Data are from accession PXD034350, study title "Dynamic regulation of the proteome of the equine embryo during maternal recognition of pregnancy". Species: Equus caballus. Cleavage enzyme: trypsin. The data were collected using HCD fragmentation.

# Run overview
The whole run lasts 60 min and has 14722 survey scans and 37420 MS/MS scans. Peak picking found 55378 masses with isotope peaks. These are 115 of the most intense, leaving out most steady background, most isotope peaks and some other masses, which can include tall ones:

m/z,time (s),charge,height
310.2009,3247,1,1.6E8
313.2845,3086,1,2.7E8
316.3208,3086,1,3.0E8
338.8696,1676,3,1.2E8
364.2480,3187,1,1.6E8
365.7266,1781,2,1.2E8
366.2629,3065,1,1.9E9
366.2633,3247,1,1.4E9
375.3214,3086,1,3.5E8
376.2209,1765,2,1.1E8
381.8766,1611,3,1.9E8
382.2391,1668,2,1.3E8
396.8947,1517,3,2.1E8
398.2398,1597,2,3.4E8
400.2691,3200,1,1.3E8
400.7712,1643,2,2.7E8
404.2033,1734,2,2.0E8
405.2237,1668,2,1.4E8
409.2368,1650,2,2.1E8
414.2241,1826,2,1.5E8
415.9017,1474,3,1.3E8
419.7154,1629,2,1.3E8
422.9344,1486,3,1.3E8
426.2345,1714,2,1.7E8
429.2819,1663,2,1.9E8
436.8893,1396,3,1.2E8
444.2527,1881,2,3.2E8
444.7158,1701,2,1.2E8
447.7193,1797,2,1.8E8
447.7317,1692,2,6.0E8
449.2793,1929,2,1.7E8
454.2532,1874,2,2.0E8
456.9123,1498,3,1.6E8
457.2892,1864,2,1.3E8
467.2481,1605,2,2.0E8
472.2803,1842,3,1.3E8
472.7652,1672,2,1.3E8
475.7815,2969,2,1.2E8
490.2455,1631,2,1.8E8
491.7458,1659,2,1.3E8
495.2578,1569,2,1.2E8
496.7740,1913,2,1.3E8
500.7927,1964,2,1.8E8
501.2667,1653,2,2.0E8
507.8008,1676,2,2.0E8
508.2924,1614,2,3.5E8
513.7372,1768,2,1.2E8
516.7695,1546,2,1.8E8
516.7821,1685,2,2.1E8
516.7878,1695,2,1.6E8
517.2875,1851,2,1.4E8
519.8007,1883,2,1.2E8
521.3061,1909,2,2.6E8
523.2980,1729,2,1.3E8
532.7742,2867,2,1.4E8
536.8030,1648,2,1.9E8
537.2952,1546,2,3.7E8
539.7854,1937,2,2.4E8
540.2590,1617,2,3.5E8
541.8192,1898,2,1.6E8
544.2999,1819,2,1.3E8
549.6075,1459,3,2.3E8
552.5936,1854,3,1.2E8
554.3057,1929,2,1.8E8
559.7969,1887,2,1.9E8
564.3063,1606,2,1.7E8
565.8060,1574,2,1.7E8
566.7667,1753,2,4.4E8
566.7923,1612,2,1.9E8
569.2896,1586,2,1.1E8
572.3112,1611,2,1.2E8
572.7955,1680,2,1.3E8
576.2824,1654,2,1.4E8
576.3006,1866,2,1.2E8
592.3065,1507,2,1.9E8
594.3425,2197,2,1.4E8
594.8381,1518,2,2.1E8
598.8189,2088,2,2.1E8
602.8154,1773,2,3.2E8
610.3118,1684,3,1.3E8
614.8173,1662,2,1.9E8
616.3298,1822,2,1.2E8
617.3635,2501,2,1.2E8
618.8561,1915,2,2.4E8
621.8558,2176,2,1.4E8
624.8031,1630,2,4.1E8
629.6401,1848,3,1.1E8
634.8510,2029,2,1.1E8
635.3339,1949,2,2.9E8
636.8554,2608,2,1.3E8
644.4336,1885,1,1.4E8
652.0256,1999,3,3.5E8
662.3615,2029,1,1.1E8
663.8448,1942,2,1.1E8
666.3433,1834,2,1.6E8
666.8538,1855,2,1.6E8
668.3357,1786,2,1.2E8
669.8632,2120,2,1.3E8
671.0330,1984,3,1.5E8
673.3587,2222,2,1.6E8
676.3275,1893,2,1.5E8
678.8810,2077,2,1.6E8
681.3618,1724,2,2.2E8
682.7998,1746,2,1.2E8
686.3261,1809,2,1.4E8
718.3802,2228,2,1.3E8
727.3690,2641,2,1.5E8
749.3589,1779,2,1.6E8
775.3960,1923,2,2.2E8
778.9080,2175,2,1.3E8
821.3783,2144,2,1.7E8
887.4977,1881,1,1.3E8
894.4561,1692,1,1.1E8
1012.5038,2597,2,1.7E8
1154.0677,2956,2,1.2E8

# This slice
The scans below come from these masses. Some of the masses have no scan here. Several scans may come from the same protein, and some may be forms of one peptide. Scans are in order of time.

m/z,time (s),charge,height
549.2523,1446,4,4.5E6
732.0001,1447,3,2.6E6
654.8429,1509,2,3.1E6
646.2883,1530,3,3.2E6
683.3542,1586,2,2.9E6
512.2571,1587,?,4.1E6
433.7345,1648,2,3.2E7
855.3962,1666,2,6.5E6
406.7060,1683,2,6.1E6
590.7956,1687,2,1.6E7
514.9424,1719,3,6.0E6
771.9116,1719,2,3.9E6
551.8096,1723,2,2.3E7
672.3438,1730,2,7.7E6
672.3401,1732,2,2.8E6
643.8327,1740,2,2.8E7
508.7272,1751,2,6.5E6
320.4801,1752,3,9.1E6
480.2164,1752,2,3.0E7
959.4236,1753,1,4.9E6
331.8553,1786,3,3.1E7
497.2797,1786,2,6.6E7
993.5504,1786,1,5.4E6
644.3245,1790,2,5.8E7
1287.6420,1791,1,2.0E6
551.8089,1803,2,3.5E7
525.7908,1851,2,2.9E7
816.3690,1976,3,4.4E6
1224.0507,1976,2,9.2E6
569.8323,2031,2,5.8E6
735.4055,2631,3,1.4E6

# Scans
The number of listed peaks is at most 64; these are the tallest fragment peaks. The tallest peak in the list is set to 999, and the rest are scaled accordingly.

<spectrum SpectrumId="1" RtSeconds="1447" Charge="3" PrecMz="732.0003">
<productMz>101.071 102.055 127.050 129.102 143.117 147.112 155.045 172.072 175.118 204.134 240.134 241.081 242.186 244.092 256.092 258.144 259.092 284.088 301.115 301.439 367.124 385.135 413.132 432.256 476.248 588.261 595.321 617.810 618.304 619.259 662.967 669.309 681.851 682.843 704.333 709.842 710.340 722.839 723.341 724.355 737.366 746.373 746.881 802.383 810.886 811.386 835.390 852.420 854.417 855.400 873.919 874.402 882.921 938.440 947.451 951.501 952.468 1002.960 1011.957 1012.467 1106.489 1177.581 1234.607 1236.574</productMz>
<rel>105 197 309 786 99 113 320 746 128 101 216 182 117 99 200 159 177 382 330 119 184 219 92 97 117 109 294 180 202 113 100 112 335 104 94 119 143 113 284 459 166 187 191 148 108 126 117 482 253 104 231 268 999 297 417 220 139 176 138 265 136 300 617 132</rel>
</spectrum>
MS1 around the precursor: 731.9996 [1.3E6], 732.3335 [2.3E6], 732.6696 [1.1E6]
Fragment matches:
147.112 y1 +K
432.256 y3 +RE
595.321 y4 +Y
724.355 y5 +E
852.420 y6 +Q
951.501 y7 +V
476.248 y7++
1177.581 y9 +PE
1234.607 y10 +G
617.810 y10++
681.851 y11++ +K
746.373 y12++ +E
810.886 y13++ +E
854.417 y14++ +S
882.921 y15++ +G
947.451 y16++ +E
1011.957 y17++ +E
172.072 b2 +GN
301.115 b3 +E
129.102 y1-H2O
258.144 y2-H2O
835.390 y6-NH3
737.366 y12-H2O++
802.383 y13-NH3++
873.919 y15-H2O++
874.402 y15-NH3++
938.440 y16-H2O++
1002.960 y17-H2O++
155.045 b2-NH3
284.088 b3-NH3
413.132 b4-NH3
241.081 internal EE-H2O
244.092 internal NE
259.092 internal EE
101.071 immonium Q
102.055 immonium E
746.881 y12++ isotope
811.386 y13++ isotope
1012.467 y17++ isotope
Best candidate: GNEEGSEEKGPEVQEYREK
Match confidence: very strong, 99%
From: Palmitoyltransferase (SFN, F7CIM1)

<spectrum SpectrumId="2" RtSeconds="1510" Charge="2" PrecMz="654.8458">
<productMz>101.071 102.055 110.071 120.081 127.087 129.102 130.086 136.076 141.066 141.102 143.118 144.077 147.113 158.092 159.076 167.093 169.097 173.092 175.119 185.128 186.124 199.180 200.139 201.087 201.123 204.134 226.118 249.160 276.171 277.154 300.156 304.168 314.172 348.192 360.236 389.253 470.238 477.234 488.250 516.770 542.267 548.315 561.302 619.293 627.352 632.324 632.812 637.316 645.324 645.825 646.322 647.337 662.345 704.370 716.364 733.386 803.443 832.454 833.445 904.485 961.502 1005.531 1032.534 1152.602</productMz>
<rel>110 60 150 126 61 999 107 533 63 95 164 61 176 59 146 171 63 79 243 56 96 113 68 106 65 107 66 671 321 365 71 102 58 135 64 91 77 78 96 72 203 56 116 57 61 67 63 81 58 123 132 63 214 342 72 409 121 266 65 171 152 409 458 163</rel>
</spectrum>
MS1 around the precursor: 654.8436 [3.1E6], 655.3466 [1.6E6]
Fragment matches:
147.113 y1 +K
389.253 y3 +NK
561.302 y5 +GD
662.345 y6 +T
733.386 y7 +A
832.454 y8 +V
961.502 y9 +E
1032.534 y10 +A
516.770 y10++
277.154 b2 +YL
348.192 b3 +A
477.234 b4 +E
647.337 b6 +VA
129.102 y1-H2O
130.086 y1-NH3
645.324 y6-NH3
716.364 y7-NH3
249.160 a2
141.066 internal TG-H2O
159.076 internal TG
173.092 internal AT
185.128 internal LA
201.087 internal AE
300.156 internal AEV
314.172 internal LAE
102.055 immonium E
136.076 immonium Y
Best candidate: YLAEVATGDNKK
Match confidence: very strong, 99%
From: Palmitoyltransferase (SFN, F7CIM1)

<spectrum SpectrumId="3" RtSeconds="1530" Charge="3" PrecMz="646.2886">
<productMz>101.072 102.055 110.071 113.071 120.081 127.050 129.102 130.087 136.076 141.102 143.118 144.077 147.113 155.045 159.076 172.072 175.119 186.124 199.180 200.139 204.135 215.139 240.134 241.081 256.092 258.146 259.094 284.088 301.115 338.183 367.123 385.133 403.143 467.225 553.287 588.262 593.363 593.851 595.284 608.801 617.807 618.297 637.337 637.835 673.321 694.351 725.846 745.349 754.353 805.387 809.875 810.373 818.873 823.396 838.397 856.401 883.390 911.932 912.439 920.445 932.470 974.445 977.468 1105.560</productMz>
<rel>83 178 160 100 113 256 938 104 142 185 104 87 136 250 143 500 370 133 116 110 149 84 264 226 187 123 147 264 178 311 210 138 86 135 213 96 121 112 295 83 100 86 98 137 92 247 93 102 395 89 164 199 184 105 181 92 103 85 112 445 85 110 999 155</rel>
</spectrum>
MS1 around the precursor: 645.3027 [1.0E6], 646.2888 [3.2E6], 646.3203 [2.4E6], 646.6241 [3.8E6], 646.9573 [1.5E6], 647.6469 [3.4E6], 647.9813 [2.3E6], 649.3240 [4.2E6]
Relative to scan 1, the neutral mass is about 257.14 Da lighter. Recurring here: that scan's b2 and b3. Shifted by that mass: scan 1's y3 to 175.119 (y1 here), y4 to 338.183 (y2 here), y5 to 467.225 (y3 here), y6 to 595.284 (y4 here), y7 to 694.351 (y5 here).
Fragment matches:
175.119 y1 +R
338.183 y2 +Y
467.225 y3 +E
595.284 y4 +Q
694.351 y5 +V
823.396 y6 +E
920.445 y7 +P
977.468 y8 +G
1105.560 y9 +K
553.287 y9++
617.807 y10++ +E
725.846 y12++ +SE
754.353 y13++ +G
818.873 y14++ +E
883.390 y15++ +E
172.072 b2 +GN
301.115 b3 +E
805.387 y6-H2O
608.801 y10-H2O++
673.321 y11-H2O++
745.349 y13-H2O++
809.875 y14-H2O++
810.373 y14-NH3++
155.045 b2-NH3
284.088 b3-NH3
144.077 a2
186.124 internal KG
240.134 internal EK-H2O
241.081 internal EE-H2O
258.146 internal EK
259.094 internal EE
403.143 internal EEGS
101.072 immonium Q
102.055 immonium E
136.076 immonium Y
Best candidate: GNEEGSEEKGPEVQEYR
Match confidence: very strong, 99%
From: Palmitoyltransferase (SFN, F7CIM1)

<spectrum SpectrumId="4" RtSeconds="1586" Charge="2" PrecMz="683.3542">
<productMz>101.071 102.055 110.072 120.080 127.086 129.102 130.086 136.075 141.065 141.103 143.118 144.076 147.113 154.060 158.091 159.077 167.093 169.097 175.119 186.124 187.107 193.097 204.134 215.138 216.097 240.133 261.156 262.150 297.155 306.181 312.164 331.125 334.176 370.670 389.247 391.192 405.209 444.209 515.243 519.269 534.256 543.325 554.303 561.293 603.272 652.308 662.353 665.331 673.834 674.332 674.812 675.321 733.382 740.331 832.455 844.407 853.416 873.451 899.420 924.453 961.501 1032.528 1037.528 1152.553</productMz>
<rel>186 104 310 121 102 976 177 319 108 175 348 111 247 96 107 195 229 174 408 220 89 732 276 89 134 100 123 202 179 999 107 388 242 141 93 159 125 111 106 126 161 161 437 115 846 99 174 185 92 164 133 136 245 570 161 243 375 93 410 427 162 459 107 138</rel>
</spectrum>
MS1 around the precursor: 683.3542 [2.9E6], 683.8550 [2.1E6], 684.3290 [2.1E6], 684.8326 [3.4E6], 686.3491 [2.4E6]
Relative to scan 2, the neutral mass is about 57.02 Da heavier. Shared peaks include that scan's y1, y3, y5, y6, y7, y8, y9 and y10. Moved by the same mass: that scan's b2 to 334.176, b3 to 405.209, b4 to 534.256.
Fragment matches:
147.113 y1 +K
389.247 y3 +NK
561.293 y5 +GD
662.353 y6 +T
733.382 y7 +A
832.455 y8 +V
961.501 y9 +E
1032.528 y10 +A
334.176 b2 +[Carbamidomethyl]-YL
405.209 b3 +A
534.256 b4 +E
129.102 y1-H2O
130.086 y1-NH3
844.407 b8-H2O
193.097 a1
306.181 a2
102.055 immonium E
136.075 immonium Y
Best candidate: [Carbamidomethyl]-YLAEVATGDNKK
Match confidence: moderate, 65%
From: Palmitoyltransferase (SFN, F7CIM1), if the peptide is right

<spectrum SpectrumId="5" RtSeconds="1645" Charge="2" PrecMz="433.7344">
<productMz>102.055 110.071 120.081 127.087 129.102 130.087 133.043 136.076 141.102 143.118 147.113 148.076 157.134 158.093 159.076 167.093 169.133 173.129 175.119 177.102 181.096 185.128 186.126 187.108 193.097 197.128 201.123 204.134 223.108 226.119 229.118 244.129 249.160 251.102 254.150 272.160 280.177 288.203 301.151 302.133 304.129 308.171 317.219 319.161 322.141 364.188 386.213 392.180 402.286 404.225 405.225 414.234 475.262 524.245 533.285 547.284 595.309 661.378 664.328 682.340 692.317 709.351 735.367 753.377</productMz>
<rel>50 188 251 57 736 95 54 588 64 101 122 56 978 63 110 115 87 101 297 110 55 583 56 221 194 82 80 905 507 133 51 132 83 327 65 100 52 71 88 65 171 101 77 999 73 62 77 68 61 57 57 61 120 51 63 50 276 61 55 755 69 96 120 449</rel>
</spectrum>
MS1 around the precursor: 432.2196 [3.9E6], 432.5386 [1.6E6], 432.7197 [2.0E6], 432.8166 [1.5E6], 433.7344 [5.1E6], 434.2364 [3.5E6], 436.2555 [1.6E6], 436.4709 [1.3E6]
Fragment matches:
147.113 y1 +K
319.161 y2 +D[Carbamidomethyl]
595.309 y4 +YL
682.340 y5 +S
753.377 y6 +A
185.128 b2 +LA
272.160 b3 +S
129.102 y1-H2O
130.087 y1-NH3
301.151 y2-H2O
302.133 y2-NH3
414.234 y3-H2O
664.328 y5-H2O
735.367 y6-H2O
254.150 b3-H2O
157.134 a2
159.076 internal AS
223.108 internal SY-CO
251.102 internal SY
304.129 internal ASY-H2O
322.141 internal ASY
364.188 internal SYL
136.076 immonium Y
Best candidate: LASYLD[Carbamidomethyl]K
Match confidence: moderate, 70%
From: Keratin, type I cytoskeletal 19 (A0A3Q2L5E0) (or a close relative), if the peptide is right

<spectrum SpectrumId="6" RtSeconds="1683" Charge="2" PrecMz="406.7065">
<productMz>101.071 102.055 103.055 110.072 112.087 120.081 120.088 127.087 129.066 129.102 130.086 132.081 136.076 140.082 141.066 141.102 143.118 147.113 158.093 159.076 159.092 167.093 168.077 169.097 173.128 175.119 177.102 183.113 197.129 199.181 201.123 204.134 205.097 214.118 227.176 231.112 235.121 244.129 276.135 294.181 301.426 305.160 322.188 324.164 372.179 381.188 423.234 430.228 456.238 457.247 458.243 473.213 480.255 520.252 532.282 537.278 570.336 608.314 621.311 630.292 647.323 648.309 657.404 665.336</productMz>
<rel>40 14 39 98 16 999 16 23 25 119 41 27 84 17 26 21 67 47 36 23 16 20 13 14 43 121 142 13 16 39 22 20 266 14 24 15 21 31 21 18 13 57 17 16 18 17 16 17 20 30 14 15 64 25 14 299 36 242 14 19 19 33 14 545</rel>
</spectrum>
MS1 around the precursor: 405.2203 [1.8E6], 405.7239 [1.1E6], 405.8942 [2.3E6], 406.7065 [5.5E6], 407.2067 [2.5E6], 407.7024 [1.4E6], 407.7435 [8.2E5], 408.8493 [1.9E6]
Fragment matches:
175.119 y1 +R
322.188 y2 +F
423.234 y3 +T
480.255 y4 +G
537.278 y5 +G
608.314 y6 +A
665.336 y7 +G
205.097 b2 +FG
276.135 b3 +A
158.093 y1-NH3
305.160 y2-NH3
520.252 y5-NH3
647.323 y7-H2O
648.309 y7-NH3
324.164 y7-H2O++
473.213 b6-H2O
177.102 a2
101.071 internal GA-CO
129.066 internal GA
141.066 internal GT-H2O
159.076 internal GT
112.087 immonium R-NH3
120.081 immonium F
Best candidate: FGAGGTFR
Match confidence: very strong, 99%
From: Keratin, type I cytoskeletal 19 (A0A3Q2L5E0) (or a close relative)

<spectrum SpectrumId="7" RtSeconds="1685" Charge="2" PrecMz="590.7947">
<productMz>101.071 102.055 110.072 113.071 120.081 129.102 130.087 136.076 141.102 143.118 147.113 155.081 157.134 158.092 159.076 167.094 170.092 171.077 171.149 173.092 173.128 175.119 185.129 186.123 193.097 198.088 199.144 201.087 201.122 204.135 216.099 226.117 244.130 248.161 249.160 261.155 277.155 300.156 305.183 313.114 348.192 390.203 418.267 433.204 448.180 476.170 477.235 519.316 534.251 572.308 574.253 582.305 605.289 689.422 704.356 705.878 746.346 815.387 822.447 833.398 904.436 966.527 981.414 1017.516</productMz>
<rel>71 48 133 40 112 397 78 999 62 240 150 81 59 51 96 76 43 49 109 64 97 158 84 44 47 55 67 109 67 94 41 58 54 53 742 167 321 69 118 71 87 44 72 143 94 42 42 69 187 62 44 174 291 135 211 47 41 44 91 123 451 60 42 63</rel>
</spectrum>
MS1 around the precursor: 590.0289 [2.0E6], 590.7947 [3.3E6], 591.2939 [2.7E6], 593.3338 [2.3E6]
Against scan 2, this peptide measures about 128.10 Da lighter. The peaks in common include that scan's b2, b3, b4 and y1. Moved by the same mass: that scan's y3 to 261.155 (y2 here), y5 to 433.204 (y4 here), y6 to 534.251 (y5 here), y7 to 605.289 (y6 here), y8 to 704.356 (y7 here).
Fragment matches:
147.113 y1 +K
261.155 y2 +N
433.204 y4 +GD
534.251 y5 +T
605.289 y6 +A
704.356 y7 +V
833.398 y8 +E
904.436 y9 +A
1017.516 y10 +L
277.155 b2 +YL
348.192 b3 +A
477.235 b4 +E
129.102 y1-H2O
130.087 y1-NH3
244.130 y2-NH3
815.387 y8-H2O
249.160 a2
155.081 internal AT-H2O
157.134 internal LA-CO
159.076 internal TG
173.092 internal AT
185.129 internal LA
201.087 internal AE
300.156 internal AEV
102.055 immonium E
136.076 immonium Y
Best candidate: YLAEVATGDNK
Match confidence: very strong, 99%
From: Palmitoyltransferase (SFN, F7CIM1)

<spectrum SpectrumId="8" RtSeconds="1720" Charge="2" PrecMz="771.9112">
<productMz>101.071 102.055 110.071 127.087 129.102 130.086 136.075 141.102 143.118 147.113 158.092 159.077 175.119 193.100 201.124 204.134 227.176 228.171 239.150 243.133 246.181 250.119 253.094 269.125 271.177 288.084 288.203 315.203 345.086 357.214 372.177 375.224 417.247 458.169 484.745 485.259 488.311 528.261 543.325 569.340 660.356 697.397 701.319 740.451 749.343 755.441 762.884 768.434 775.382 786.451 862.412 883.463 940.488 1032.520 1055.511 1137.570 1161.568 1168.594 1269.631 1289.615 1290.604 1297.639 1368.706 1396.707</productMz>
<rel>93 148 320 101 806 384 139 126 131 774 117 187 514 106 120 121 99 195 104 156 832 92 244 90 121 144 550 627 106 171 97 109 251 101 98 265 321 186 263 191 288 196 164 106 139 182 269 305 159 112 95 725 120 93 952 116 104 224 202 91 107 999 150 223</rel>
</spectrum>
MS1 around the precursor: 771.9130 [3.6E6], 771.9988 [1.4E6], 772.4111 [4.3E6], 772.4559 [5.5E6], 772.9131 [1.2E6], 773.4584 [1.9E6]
Fragment matches:
147.113 y1 +K
246.181 y2 +V
375.224 y3 +E
488.311 y4 +L
660.356 y6 +GD
775.382 y7 +N[Deamidated]
569.340 b5
697.397 b6 +Q
768.434 b7 +A
883.463 b8 +N[Deamidated]
940.488 b9 +G
1055.511 b10 +D
528.261 b10++
1168.594 b11 +L
1297.639 b12 +E
1396.707 b13 +V
129.102 y1-H2O
130.086 y1-NH3
228.171 y2-H2O
357.214 y3-H2O
1269.631 y12-H2O
239.150 b2-NH3
1368.706 a13
243.133 internal LE
288.084 internal N[Deamidated]GD
101.071 immonium Q
102.055 immonium E
Best candidate: VRALEQAN[Deamidated]GDLEVK
Match confidence: very strong, 99%
From: Keratin, type I cytoskeletal 19 (A0A3Q2L5E0) (or a close relative)

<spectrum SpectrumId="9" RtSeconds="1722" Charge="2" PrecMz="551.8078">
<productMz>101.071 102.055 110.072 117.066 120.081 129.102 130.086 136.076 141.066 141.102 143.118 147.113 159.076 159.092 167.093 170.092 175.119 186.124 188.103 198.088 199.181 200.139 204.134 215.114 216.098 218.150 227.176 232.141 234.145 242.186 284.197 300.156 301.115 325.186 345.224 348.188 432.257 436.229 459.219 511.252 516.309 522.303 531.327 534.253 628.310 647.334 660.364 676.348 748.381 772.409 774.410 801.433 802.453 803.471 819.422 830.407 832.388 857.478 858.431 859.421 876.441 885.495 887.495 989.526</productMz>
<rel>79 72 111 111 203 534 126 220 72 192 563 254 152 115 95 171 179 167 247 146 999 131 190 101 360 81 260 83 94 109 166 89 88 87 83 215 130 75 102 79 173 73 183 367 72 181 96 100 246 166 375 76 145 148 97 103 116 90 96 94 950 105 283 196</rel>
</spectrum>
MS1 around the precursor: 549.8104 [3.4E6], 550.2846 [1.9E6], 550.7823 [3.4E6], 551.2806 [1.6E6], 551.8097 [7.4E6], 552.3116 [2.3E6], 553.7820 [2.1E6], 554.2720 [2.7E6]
Fragment matches:
147.113 y1 +K
234.145 y2 +S
348.188 y3 +N
534.253 y4 +E[Carbamidomethyl]
647.334 y5 +I
748.381 y6 +T
819.422 y7 +A
876.441 y8 +G
989.526 y9 +L
227.176 b2 +IL
284.197 b3 +G
129.102 y1-H2O
130.086 y1-NH3
858.431 y8-H2O
859.421 y8-NH3
199.181 a2
Best candidate: ILGATIE[Carbamidomethyl]NSK
Match confidence: strong, 90%
From: Keratin, type I cytoskeletal 19 (A0A3Q2L5E0) (or a close relative)

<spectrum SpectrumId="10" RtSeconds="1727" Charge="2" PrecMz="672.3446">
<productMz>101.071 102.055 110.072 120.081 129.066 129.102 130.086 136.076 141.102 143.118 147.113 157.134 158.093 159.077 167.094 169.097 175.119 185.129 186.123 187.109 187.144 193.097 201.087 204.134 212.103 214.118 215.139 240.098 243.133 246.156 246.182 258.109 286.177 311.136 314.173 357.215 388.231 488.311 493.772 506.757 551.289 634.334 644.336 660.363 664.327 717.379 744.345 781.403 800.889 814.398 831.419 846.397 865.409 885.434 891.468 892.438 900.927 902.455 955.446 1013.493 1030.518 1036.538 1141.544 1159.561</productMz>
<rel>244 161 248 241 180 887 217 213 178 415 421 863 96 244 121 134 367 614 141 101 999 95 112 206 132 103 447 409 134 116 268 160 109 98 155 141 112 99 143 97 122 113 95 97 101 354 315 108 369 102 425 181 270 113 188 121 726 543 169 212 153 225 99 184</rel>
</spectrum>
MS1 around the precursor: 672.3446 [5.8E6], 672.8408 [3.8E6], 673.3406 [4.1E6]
Relative to scan 8, the neutral mass is about 199.13 Da lighter. The peaks in common include scan 8's y1, y2 and y4.
Fragment matches:
147.113 y1 +K
246.182 y2 +V
488.311 y4 +LE
660.363 y5 +D[Carbamidomethyl]
717.379 y6 +G
831.419 y7 +N
902.455 y8 +A
1030.518 y9 +Q
1159.561 y10 +E
185.129 b2 +AL
314.173 b3 +E
129.102 y1-H2O
130.086 y1-NH3
357.215 y3-H2O
814.398 y7-NH3
885.434 y8-NH3
1013.493 y9-NH3
506.757 y9-H2O++
1141.544 y10-H2O
157.134 a2
286.177 a3
101.071 immonium Q
102.055 immonium E
Best candidate: ALEQANGD[Carbamidomethyl]LEVK
Match confidence: strong, 90%
From: Keratin, type I cytoskeletal 19 (A0A3Q2L5E0) (or a close relative)

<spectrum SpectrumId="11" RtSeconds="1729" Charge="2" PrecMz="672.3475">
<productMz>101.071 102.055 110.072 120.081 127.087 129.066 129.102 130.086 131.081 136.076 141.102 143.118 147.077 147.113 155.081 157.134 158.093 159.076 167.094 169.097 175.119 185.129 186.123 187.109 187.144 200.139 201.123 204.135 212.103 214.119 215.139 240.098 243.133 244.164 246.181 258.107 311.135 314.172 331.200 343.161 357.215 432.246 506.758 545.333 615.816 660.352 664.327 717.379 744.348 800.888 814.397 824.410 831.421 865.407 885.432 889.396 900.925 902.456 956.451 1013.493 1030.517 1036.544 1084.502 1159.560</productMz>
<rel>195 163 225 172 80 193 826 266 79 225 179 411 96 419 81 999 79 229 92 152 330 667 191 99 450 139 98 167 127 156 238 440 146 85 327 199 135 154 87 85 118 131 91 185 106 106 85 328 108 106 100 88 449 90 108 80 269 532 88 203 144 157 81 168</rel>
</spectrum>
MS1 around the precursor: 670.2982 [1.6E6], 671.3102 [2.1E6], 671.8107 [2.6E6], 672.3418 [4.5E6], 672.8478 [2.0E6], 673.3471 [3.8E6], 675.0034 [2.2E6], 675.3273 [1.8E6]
The same precursor as scan 10 and at about the same time. A modification may sit on another residue here, which would move the fragments between the two sites. The peaks in common include that scan's y1, y2, y5, y6, y7, y8, y9 and y10.
Fragment matches:
147.113 y1 +K
246.181 y2 +V
432.246 y3 +E[Carbamidomethyl]
545.333 y4 +L
660.352 y5 +D
717.379 y6 +G
831.421 y7 +N
902.456 y8 +A
1030.517 y9 +Q
1159.560 y10 +E
185.129 b2 +AL
314.172 b3 +E
129.102 y1-H2O
130.086 y1-NH3
814.397 y7-NH3
885.432 y8-NH3
1013.493 y9-NH3
506.758 y9-H2O++
157.134 a2
215.139 internal LE-CO
240.098 internal EQ-H2O
243.133 internal LE
258.107 internal EQ
101.071 immonium Q
102.055 immonium E
Best candidate: ALEQANGDLE[Carbamidomethyl]VK
Match confidence: moderate, 75%
From: Keratin, type I cytoskeletal 19 (A0A3Q2L5E0) (or a close relative), if the peptide is right

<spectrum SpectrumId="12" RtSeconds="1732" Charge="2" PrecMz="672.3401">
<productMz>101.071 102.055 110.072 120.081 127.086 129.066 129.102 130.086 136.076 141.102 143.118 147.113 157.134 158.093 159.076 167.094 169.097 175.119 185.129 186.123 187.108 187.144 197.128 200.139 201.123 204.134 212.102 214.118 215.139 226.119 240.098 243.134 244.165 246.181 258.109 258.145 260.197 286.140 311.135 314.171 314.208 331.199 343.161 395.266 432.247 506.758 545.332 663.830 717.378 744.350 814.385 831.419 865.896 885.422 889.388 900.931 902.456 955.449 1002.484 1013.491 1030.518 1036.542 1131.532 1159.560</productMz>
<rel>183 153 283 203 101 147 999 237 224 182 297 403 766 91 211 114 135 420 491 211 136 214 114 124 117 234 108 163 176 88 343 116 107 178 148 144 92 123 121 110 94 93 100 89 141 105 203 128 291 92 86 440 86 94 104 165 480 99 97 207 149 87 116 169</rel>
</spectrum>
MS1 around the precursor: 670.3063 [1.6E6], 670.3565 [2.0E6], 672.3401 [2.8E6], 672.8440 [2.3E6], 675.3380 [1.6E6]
Same precursor as scan 10 and at about the same time. A modification may sit on another residue here, which would move the fragments between the two sites. Shared peaks include scan 10's b3, y1, y2, y6, y7, y8, y9 and y10.
Fragment matches:
147.113 y1 +K
246.181 y2 +V
432.247 y3 +E[Carbamidomethyl]
545.332 y4 +L
717.378 y6 +GD
831.419 y7 +N
902.456 y8 +A
1030.518 y9 +Q
1159.560 y10 +E
185.129 b2 +AL
314.171 b3 +E
129.102 y1-H2O
130.086 y1-NH3
1013.491 y9-NH3
506.758 y9-H2O++
157.134 a2
663.830 precursor-NH3++
286.140 internal GDL
101.071 immonium Q
102.055 immonium E
Best candidate: ALEQANGDLE[Carbamidomethyl]VK
Match confidence: strong, 90%
From: Keratin, type I cytoskeletal 19 (A0A3Q2L5E0) (or a close relative)

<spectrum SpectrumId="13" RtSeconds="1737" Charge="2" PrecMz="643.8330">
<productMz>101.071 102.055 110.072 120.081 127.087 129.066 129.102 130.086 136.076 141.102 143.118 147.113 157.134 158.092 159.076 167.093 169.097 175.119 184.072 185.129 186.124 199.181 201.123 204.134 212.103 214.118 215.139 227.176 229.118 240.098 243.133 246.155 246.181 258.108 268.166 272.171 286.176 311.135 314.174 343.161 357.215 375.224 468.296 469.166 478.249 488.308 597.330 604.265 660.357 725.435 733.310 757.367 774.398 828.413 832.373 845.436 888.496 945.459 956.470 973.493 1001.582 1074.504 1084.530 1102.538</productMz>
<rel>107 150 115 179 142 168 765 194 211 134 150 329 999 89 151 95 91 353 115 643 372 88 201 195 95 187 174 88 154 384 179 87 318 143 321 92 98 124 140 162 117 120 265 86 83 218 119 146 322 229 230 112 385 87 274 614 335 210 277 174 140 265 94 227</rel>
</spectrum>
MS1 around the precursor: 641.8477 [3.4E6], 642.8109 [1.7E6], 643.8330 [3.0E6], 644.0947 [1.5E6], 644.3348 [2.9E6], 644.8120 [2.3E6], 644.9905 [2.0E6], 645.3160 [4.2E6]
Relative to scan 12, the neutral mass is about 57.01 Da lighter. Shared peaks include that scan's b2, b3, y1 and y2. Shifted by that mass: scan 12's y3 to 375.224, y4 to 488.308, y6 to 660.357, y7 to 774.398, y8 to 845.436.
Fragment matches:
147.113 y1 +K
246.181 y2 +V
375.224 y3 +E
488.308 y4 +L
660.357 y6 +GD
774.398 y7 +N
845.436 y8 +A
973.493 y9 +Q
1102.538 y10 +E
185.129 b2 +AL
314.174 b3 +E
129.102 y1-H2O
130.086 y1-NH3
357.215 y3-H2O
757.367 y7-NH3
828.413 y8-NH3
956.470 y9-NH3
478.249 y9-H2O++
1084.530 y10-H2O
157.134 a2
286.176 a3
101.071 immonium Q
102.055 immonium E
Best candidate: ALEQANGDLEVK
Match confidence: very strong, 99%
From: Keratin, type I cytoskeletal 19 (A0A3Q2L5E0) (or a close relative)

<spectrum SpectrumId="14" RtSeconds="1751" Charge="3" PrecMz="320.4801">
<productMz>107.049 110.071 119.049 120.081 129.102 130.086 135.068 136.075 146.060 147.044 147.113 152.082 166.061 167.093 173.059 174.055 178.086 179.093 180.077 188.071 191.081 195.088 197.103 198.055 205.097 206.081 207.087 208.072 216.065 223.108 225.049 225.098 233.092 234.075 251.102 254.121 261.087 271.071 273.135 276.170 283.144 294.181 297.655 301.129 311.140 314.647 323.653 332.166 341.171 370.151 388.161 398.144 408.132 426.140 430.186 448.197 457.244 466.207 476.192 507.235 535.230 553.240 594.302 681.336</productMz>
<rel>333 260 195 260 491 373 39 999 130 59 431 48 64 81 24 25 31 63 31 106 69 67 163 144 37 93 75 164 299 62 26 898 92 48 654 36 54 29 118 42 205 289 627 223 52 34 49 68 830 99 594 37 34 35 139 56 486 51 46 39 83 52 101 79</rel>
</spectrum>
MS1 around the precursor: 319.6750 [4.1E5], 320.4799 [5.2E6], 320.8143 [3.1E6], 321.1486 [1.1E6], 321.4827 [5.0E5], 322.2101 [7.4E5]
Fragment matches:
147.113 y1 +K
294.181 y2 +F
457.244 y3 +Y
594.302 y4 +H
297.655 y4++
681.336 y5 +S
341.171 y5++
129.102 y1-H2O
130.086 y1-NH3
276.170 y2-H2O
332.166 y5-H2O++
261.087 b2-H2O
251.102 a2
197.103 internal SH-CO
207.087 internal SH-H2O
225.098 internal SH
273.135 internal HY-CO
283.144 internal YF-CO
301.129 internal HY
311.140 internal YF
370.151 internal YSH-H2O
388.161 internal YSH
448.197 internal HYF
535.230 internal SHYF
110.071 immonium H
120.081 immonium F
136.075 immonium Y
Best candidate: DYSHYFK
Match confidence: very strong, 99%
From: Keratin, type I cytoskeletal 19 (A0A3Q2L5E0) (or a close relative)

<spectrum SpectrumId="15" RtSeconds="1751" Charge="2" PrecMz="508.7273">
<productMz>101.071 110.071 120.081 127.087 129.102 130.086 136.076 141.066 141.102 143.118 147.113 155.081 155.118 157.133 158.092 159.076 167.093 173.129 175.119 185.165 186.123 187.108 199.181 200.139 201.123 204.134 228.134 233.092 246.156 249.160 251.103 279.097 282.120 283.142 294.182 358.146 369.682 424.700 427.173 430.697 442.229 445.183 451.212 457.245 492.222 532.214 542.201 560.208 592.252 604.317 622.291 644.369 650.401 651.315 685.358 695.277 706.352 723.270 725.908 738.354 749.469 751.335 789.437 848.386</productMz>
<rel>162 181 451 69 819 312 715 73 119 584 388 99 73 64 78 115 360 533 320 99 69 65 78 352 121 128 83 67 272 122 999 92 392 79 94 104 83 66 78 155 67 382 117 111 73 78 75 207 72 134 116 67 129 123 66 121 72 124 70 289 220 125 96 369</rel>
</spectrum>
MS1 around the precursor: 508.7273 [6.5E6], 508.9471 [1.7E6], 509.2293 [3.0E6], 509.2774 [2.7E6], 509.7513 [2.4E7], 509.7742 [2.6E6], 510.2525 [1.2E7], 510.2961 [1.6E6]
Compared with scan 14, the neutral mass is about 57.02 Da heavier. Shared peaks include scan 14's y1, y2 and y3. Moved by the same mass, divided by the ion's charge: scan 14's y5 to 738.354, y5++ to 369.682.
Fragment matches:
147.113 y1 +K
294.182 y2 +F
457.245 y3 +Y
738.354 y5 +SH[Carbamidomethyl]
369.682 y5++
451.212 y6++ +Y
279.097 b2 +DY
560.208 b4 +SH[Carbamidomethyl]
723.270 b5 +Y
129.102 y1-H2O
130.086 y1-NH3
542.201 b4-H2O
251.103 a2
532.214 a4
695.277 a5
427.173 internal YSH[Carbamidomethyl]-H2O
445.183 internal YSH[Carbamidomethyl]
592.252 internal SH[Carbamidomethyl]YF
110.071 immonium H
120.081 immonium F
136.076 immonium Y
Best candidate: DYSH[Carbamidomethyl]YFK
Match confidence: moderate, 75%
From: Keratin, type I cytoskeletal 19 (A0A3Q2L5E0) (or a close relative), if the peptide is right

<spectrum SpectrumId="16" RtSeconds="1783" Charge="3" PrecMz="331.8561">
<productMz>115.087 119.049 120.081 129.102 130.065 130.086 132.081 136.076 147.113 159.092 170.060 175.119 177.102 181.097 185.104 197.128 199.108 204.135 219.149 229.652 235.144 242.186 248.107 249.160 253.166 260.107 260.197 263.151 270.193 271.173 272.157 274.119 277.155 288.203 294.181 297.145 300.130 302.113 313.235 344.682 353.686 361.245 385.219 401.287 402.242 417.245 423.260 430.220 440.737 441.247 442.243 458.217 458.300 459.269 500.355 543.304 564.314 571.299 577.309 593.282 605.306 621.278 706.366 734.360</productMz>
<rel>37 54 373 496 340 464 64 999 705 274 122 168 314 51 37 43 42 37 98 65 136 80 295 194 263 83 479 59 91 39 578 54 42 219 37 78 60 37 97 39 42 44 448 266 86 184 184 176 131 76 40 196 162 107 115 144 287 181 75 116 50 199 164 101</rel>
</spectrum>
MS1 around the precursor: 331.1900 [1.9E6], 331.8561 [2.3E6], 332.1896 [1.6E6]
Fragment matches:
147.113 y1 +K
260.197 y2 +L
423.260 y3 +Y
440.737 y6++ +RDW
270.193 b2 +IR
385.219 b3 +D
571.299 b4 +W
734.360 b5 +Y
129.102 y1-H2O
130.086 y1-NH3
242.186 y2-H2O
253.166 b2-NH3
543.304 a4
706.366 a5
249.160 internal YL-CO
274.119 internal DW-CO
277.155 internal YL
302.113 internal DW
458.217 internal RDW
621.278 internal RDWY
136.076 immonium Y
159.092 immonium W
Best candidate: IRDWYLK
Match confidence: very strong, 99%
From: Keratin, type I cytoskeletal 19 (A0A3Q2L5E0) (or a close relative)

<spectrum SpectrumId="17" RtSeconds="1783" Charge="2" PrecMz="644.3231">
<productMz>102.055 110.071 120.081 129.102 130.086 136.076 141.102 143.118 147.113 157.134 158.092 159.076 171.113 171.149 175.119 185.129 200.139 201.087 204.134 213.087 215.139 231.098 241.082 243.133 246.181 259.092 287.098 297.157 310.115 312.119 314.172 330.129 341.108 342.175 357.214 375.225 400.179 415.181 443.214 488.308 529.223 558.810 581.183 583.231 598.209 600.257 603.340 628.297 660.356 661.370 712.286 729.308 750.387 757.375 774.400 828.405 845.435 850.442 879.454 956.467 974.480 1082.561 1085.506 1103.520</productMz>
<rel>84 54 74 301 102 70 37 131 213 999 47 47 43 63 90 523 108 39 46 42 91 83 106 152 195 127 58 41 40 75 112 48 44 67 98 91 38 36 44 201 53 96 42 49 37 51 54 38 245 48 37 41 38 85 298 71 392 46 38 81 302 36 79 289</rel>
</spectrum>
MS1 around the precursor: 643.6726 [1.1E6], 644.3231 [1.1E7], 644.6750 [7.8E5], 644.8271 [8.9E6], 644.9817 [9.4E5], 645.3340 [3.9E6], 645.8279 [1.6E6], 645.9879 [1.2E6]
Compared with scan 13, this peptide measures about 0.98 Da heavier. Shared peaks include scan 13's b3, y1, y2, y3, y4, y6, y7 and y8. Moved by the same mass: that scan's y9 to 974.480, y10 to 1103.520.
Fragment matches:
147.113 y1 +K
246.181 y2 +V
375.225 y3 +E
488.308 y4 +L
603.340 y5 +D
660.356 y6 +G
774.400 y7 +N
845.435 y8 +A
974.480 y9 +Q[Deamidated]
1103.520 y10 +E
185.129 b2 +AL
314.172 b3 +E
443.214 b4 +Q[Deamidated]
628.297 b6 +AN
129.102 y1-H2O
130.086 y1-NH3
357.214 y3-H2O
757.375 y7-NH3
828.405 y8-NH3
956.467 y9-H2O
1085.506 y10-H2O
157.134 a2
201.087 internal Q[Deamidated]A
215.139 internal LE-CO
231.098 internal EQ[Deamidated]-CO
241.082 internal EQ[Deamidated]-H2O
243.133 internal LE
259.092 internal EQ[Deamidated]
287.098 internal NGD
312.119 internal EQ[Deamidated]A-H2O
330.129 internal EQ[Deamidated]A
415.181 internal GDLE
102.055 immonium E
Best candidate: ALEQ[Deamidated]ANGDLEVK
Match confidence: very strong, 99%
From: Keratin, type I cytoskeletal 19 (A0A3Q2L5E0) (or a close relative)

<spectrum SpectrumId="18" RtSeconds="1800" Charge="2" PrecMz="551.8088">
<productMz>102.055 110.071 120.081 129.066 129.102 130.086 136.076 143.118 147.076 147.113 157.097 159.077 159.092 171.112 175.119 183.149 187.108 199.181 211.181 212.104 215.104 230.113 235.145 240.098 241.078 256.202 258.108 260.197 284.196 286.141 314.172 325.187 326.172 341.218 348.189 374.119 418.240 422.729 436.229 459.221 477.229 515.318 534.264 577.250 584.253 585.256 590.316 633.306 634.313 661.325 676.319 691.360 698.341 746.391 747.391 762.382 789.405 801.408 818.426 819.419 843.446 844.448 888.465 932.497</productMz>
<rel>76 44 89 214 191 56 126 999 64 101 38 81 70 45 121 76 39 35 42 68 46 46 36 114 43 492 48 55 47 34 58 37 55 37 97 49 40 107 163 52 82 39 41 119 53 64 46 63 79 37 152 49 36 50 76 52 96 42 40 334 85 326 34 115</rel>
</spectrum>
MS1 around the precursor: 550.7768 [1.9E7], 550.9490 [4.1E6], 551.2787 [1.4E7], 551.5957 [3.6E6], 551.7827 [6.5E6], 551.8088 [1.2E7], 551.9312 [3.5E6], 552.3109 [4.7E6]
Fragment matches:
147.113 y1 +K
348.189 y3 +NS
477.229 y4 +E
590.316 y5 +I
691.360 y6 +T
819.419 y8 +GA
932.497 y9 +L
171.112 b1 +[Carbamidomethyl]-I
284.196 b2 +L
341.218 b3 +G
129.102 y1-H2O
130.086 y1-NH3
459.221 y4-H2O
801.408 y8-H2O
143.118 a1
256.202 a2
129.066 internal GA
212.104 internal GAT-H2O
230.113 internal GAT
102.055 immonium E
Best candidate: [Carbamidomethyl]-ILGATIENSK
Match confidence: strong, 85%
From: Keratin, type I cytoskeletal 19 (A0A3Q2L5E0) (or a close relative)

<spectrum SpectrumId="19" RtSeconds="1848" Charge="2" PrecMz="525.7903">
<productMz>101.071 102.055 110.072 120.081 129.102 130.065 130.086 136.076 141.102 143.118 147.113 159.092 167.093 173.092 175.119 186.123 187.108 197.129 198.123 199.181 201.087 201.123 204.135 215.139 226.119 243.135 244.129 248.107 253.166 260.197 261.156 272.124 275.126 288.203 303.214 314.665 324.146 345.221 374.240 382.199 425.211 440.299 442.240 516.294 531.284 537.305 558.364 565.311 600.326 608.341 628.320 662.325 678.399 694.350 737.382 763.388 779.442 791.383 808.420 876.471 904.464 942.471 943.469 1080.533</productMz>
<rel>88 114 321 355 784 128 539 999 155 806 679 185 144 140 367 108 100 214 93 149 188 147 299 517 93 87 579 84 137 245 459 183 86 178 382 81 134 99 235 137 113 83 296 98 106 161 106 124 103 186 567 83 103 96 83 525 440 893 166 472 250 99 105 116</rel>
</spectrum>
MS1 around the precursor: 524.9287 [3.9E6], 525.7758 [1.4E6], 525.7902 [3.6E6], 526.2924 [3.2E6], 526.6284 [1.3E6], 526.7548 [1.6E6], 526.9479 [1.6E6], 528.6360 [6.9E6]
Fragment matches: -
Best candidate: unidentified

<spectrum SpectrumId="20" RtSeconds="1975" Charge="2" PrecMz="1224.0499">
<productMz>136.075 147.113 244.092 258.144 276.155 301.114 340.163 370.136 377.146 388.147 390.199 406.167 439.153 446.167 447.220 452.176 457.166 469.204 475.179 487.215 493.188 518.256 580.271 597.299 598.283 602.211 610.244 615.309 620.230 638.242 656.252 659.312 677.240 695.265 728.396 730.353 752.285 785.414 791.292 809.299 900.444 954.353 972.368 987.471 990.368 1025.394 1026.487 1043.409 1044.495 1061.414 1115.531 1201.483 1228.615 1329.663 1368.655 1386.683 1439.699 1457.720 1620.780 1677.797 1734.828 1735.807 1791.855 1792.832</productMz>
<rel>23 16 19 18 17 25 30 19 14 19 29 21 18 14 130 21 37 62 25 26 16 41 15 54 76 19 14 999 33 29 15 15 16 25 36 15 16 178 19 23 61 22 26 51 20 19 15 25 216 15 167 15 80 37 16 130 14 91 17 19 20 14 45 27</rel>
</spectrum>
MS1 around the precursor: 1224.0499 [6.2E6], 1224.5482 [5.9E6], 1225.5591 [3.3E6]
Fragment matches:
147.113 y1 +K
276.155 y2 +E
390.199 y3 +N
447.220 y4 +G
518.256 y5 +A
615.309 y6 +P
728.396 y7 +L
785.414 y8 +G
900.444 y9 +D
987.471 y10 +S
1044.495 y11 +G
1115.531 y12 +A
1228.615 y13 +L
1329.663 y14 +T
1386.683 y15 +G
1457.720 y16 +A
1620.780 y17 +Y
1677.797 y18 +G
1734.828 y19 +G
1791.855 y20 +G
493.188 b6
656.252 b7 +Y
1061.414 b12
258.144 y2-H2O
597.299 y6-H2O
598.283 y6-NH3
1026.487 y11-H2O
1439.699 y16-H2O
244.092 b3-H2O
388.147 b5-H2O
475.179 b6-H2O
638.242 b7-H2O
695.265 b8-H2O
752.285 b9-H2O
809.299 b10-H2O
972.368 b11-H2O
1043.409 b12-H2O
1201.483 b14-H2O
301.114 internal GNE
340.163 internal PAGN
469.204 internal PAGNE
136.075 immonium Y
Best candidate: SSSSGSYGGGYAGTLAGSDGLPAGNEK
Match confidence: very strong, 99%
From: Keratin, type I cytoskeletal 19 (A0A3Q2L5E0) (or a close relative)

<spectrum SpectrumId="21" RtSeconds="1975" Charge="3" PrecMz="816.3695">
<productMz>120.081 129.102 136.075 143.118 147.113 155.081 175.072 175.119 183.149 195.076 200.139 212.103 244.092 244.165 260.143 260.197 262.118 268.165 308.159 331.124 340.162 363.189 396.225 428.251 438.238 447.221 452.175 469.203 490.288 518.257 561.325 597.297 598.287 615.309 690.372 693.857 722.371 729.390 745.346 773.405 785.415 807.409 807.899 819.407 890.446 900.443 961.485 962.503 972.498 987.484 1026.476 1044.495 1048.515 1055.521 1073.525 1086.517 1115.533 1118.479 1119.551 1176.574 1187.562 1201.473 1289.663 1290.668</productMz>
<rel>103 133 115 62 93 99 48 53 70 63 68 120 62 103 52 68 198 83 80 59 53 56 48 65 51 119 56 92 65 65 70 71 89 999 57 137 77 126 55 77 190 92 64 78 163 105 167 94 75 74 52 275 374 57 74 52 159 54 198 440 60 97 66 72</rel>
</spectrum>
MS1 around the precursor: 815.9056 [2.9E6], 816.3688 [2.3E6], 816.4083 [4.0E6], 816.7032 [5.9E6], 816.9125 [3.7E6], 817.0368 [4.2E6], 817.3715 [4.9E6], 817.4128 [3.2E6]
Same neutral mass as scan 20, in a different charge state and at about the same time. The peaks in common include that scan's y4, y5, y6, y8, y9, y10, y11 and y12.
Fragment matches:
147.113 y1 +K
447.221 y4 +GNE
518.257 y5 +A
615.309 y6 +P
308.159 y6++
785.415 y8 +GL
900.443 y9 +D
987.484 y10 +S
1044.495 y11 +G
1115.533 y12 +A
175.072 b2 +SS
129.102 y1-H2O
597.297 y6-H2O
598.287 y6-NH3
1026.476 y11-H2O
244.092 b3-H2O
331.124 b4-H2O
1201.473 b14-H2O
268.165 internal GLP
340.162 internal PAGN
469.203 internal PAGNE
136.075 immonium Y
Best candidate: SSSSGSYGGGYAGTLAGSDGLPAGNEK
Match confidence: strong, 90%
From: Keratin, type I cytoskeletal 19 (A0A3Q2L5E0) (or a close relative)

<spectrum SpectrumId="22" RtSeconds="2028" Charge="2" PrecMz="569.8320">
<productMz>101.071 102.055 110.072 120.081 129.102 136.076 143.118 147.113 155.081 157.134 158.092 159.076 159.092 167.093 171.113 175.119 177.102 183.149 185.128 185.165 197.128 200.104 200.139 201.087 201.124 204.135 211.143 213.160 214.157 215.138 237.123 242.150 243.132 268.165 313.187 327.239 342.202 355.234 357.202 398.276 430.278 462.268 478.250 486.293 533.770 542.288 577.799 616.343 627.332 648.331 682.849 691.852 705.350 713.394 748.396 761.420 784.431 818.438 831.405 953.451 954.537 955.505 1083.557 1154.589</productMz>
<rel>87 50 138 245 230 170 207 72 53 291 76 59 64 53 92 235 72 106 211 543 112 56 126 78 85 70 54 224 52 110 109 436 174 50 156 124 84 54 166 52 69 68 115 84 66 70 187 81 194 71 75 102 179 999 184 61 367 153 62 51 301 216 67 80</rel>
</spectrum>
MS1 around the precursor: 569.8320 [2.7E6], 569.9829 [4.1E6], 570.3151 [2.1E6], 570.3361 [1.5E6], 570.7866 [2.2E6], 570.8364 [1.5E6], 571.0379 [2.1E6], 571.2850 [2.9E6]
Fragment matches:
175.119 y1 +R
430.278 y4 +LAA
616.343 y6 +GE
713.394 y7 +P
357.202 y7++
784.431 y8 +A
954.537 y10 +GL
185.128 b2 +AL
242.150 b3 +G
355.234 b4 +L
158.092 y1-NH3
542.288 y5-NH3
157.134 a2
214.157 a3
327.239 a4
102.055 immonium E
Best candidate: ALGLAPGELAAR
Match confidence: very strong, 99%
From: Immunity related GTPase Q (IRGQ, A0A9L0RFU6)

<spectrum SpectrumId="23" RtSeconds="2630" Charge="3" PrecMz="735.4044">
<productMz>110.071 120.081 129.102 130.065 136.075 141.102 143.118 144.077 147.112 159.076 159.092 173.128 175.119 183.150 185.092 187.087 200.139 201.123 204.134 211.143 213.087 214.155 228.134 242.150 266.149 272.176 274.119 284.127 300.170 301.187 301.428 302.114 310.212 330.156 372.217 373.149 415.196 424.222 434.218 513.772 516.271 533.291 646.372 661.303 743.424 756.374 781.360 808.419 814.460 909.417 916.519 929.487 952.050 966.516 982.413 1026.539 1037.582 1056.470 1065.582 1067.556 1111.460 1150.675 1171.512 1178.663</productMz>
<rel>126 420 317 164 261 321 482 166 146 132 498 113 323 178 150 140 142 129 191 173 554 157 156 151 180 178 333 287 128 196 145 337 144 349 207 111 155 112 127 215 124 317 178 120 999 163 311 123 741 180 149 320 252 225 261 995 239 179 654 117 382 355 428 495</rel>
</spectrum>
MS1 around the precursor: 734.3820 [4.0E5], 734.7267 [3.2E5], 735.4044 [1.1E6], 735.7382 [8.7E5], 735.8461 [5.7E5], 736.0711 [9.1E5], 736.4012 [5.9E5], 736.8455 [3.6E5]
Fragment matches:
175.119 y1 +R
434.218 y3 +C[Carbamidomethyl]V
533.291 y4 +V
646.372 y5 +L
743.424 y6 +P
372.217 y6++
814.460 y7 +A
929.487 y8 +D
1026.539 y9 +P
513.772 y9++
952.050 y17++
302.114 b2 +DW
373.149 b3 +A
756.374 b6 +QVR
966.516 b8 +PL
1065.582 b9 +V
1178.663 b10 +L
274.119 a2
1037.582 a9
1150.675 a10
183.150 internal PL-CO
185.092 internal PD-CO
200.139 internal QV-CO
211.143 internal PL
213.087 internal PD
228.134 internal QV
310.212 internal PLV
159.092 immonium W
Best candidate: DWAQVRPLVLPDAPLVC[Carbamidomethyl]VR
Match confidence: very strong, 99%
From: Immunity related GTPase Q (IRGQ, A0A9L0RFU6)

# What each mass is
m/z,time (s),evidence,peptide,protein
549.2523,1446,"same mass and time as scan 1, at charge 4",GNEEGSEEKGPEVQEYREK,SFN
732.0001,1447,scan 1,GNEEGSEEKGPEVQEYREK,SFN
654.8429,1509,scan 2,YLAEVATGDNKK,SFN
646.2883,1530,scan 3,GNEEGSEEKGPEVQEYR,SFN
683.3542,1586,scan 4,[Carbamidomethyl]-YLAEVATGDNKK (uncertain),"SFN, if the peptide is right"
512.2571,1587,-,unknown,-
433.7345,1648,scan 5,LASYLD[Carbamidomethyl]K (uncertain),"Keratin, type I cytoskeletal 19 (A0A3Q2L5E0) (or a close relative), if the peptide is right"
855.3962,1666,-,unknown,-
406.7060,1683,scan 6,FGAGGTFR,"Keratin, type I cytoskeletal 19 (A0A3Q2L5E0) (or a close relative)"
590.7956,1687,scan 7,YLAEVATGDNK,SFN
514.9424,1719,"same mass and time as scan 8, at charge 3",VRALEQAN[Deamidated]GDLEVK,"Keratin, type I cytoskeletal 19 (A0A3Q2L5E0) (or a close relative)"
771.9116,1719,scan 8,VRALEQAN[Deamidated]GDLEVK,"Keratin, type I cytoskeletal 19 (A0A3Q2L5E0) (or a close relative)"
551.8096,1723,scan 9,ILGATIE[Carbamidomethyl]NSK,"Keratin, type I cytoskeletal 19 (A0A3Q2L5E0) (or a close relative)"
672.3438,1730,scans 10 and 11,ALEQANGD[Carbamidomethyl]LEVK,"Keratin, type I cytoskeletal 19 (A0A3Q2L5E0) (or a close relative)"
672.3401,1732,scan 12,ALEQANGDLE[Carbamidomethyl]VK,"Keratin, type I cytoskeletal 19 (A0A3Q2L5E0) (or a close relative)"
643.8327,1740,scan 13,ALEQANGDLEVK,"Keratin, type I cytoskeletal 19 (A0A3Q2L5E0) (or a close relative)"
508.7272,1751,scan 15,DYSH[Carbamidomethyl]YFK (uncertain),"Keratin, type I cytoskeletal 19 (A0A3Q2L5E0) (or a close relative), if the peptide is right"
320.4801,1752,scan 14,DYSHYFK,"Keratin, type I cytoskeletal 19 (A0A3Q2L5E0) (or a close relative)"
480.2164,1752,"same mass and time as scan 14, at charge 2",DYSHYFK,"Keratin, type I cytoskeletal 19 (A0A3Q2L5E0) (or a close relative)"
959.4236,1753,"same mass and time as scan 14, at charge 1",DYSHYFK,"Keratin, type I cytoskeletal 19 (A0A3Q2L5E0) (or a close relative)"
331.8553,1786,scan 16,IRDWYLK,"Keratin, type I cytoskeletal 19 (A0A3Q2L5E0) (or a close relative)"
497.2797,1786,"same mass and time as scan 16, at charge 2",IRDWYLK,"Keratin, type I cytoskeletal 19 (A0A3Q2L5E0) (or a close relative)"
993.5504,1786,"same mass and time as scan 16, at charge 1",IRDWYLK,"Keratin, type I cytoskeletal 19 (A0A3Q2L5E0) (or a close relative)"
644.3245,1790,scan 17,ALEQ[Deamidated]ANGDLEVK,"Keratin, type I cytoskeletal 19 (A0A3Q2L5E0) (or a close relative)"
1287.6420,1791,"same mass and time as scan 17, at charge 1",ALEQ[Deamidated]ANGDLEVK,"Keratin, type I cytoskeletal 19 (A0A3Q2L5E0) (or a close relative)"
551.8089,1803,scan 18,[Carbamidomethyl]-ILGATIENSK,"Keratin, type I cytoskeletal 19 (A0A3Q2L5E0) (or a close relative)"
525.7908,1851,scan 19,unknown,-
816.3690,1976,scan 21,SSSSGSYGGGYAGTLAGSDGLPAGNEK,"Keratin, type I cytoskeletal 19 (A0A3Q2L5E0) (or a close relative)"
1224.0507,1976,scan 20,SSSSGSYGGGYAGTLAGSDGLPAGNEK,"Keratin, type I cytoskeletal 19 (A0A3Q2L5E0) (or a close relative)"
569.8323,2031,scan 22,ALGLAPGELAAR,IRGQ
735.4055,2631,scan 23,DWAQVRPLVLPDAPLVC[Carbamidomethyl]VR,IRGQ

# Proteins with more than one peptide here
- Scans 1, 2, 3 and 7: 4 peptides of Palmitoyltransferase (SFN, F7CIM1). These scans cover residues 307-325 and 368-379 of its 486 residues. Scan 4 may belong here too.
- Scans 6, 8, 9, 10, 12, 13, 14, 16, 17, 18, 20 and 21: 7 peptides of Keratin, type I cytoskeletal 19 (A0A3Q2L5E0). These scans cover residues 25-32, 55-81, 98-118, 126-132 and 141-150 of its 400 residues. Scans 5, 11 and 15 may belong here too.
- Scans 22 and 23: 2 peptides of Immunity related GTPase Q (IRGQ, A0A9L0RFU6). These scans cover residues 326-344 and 549-560 of its 639 residues.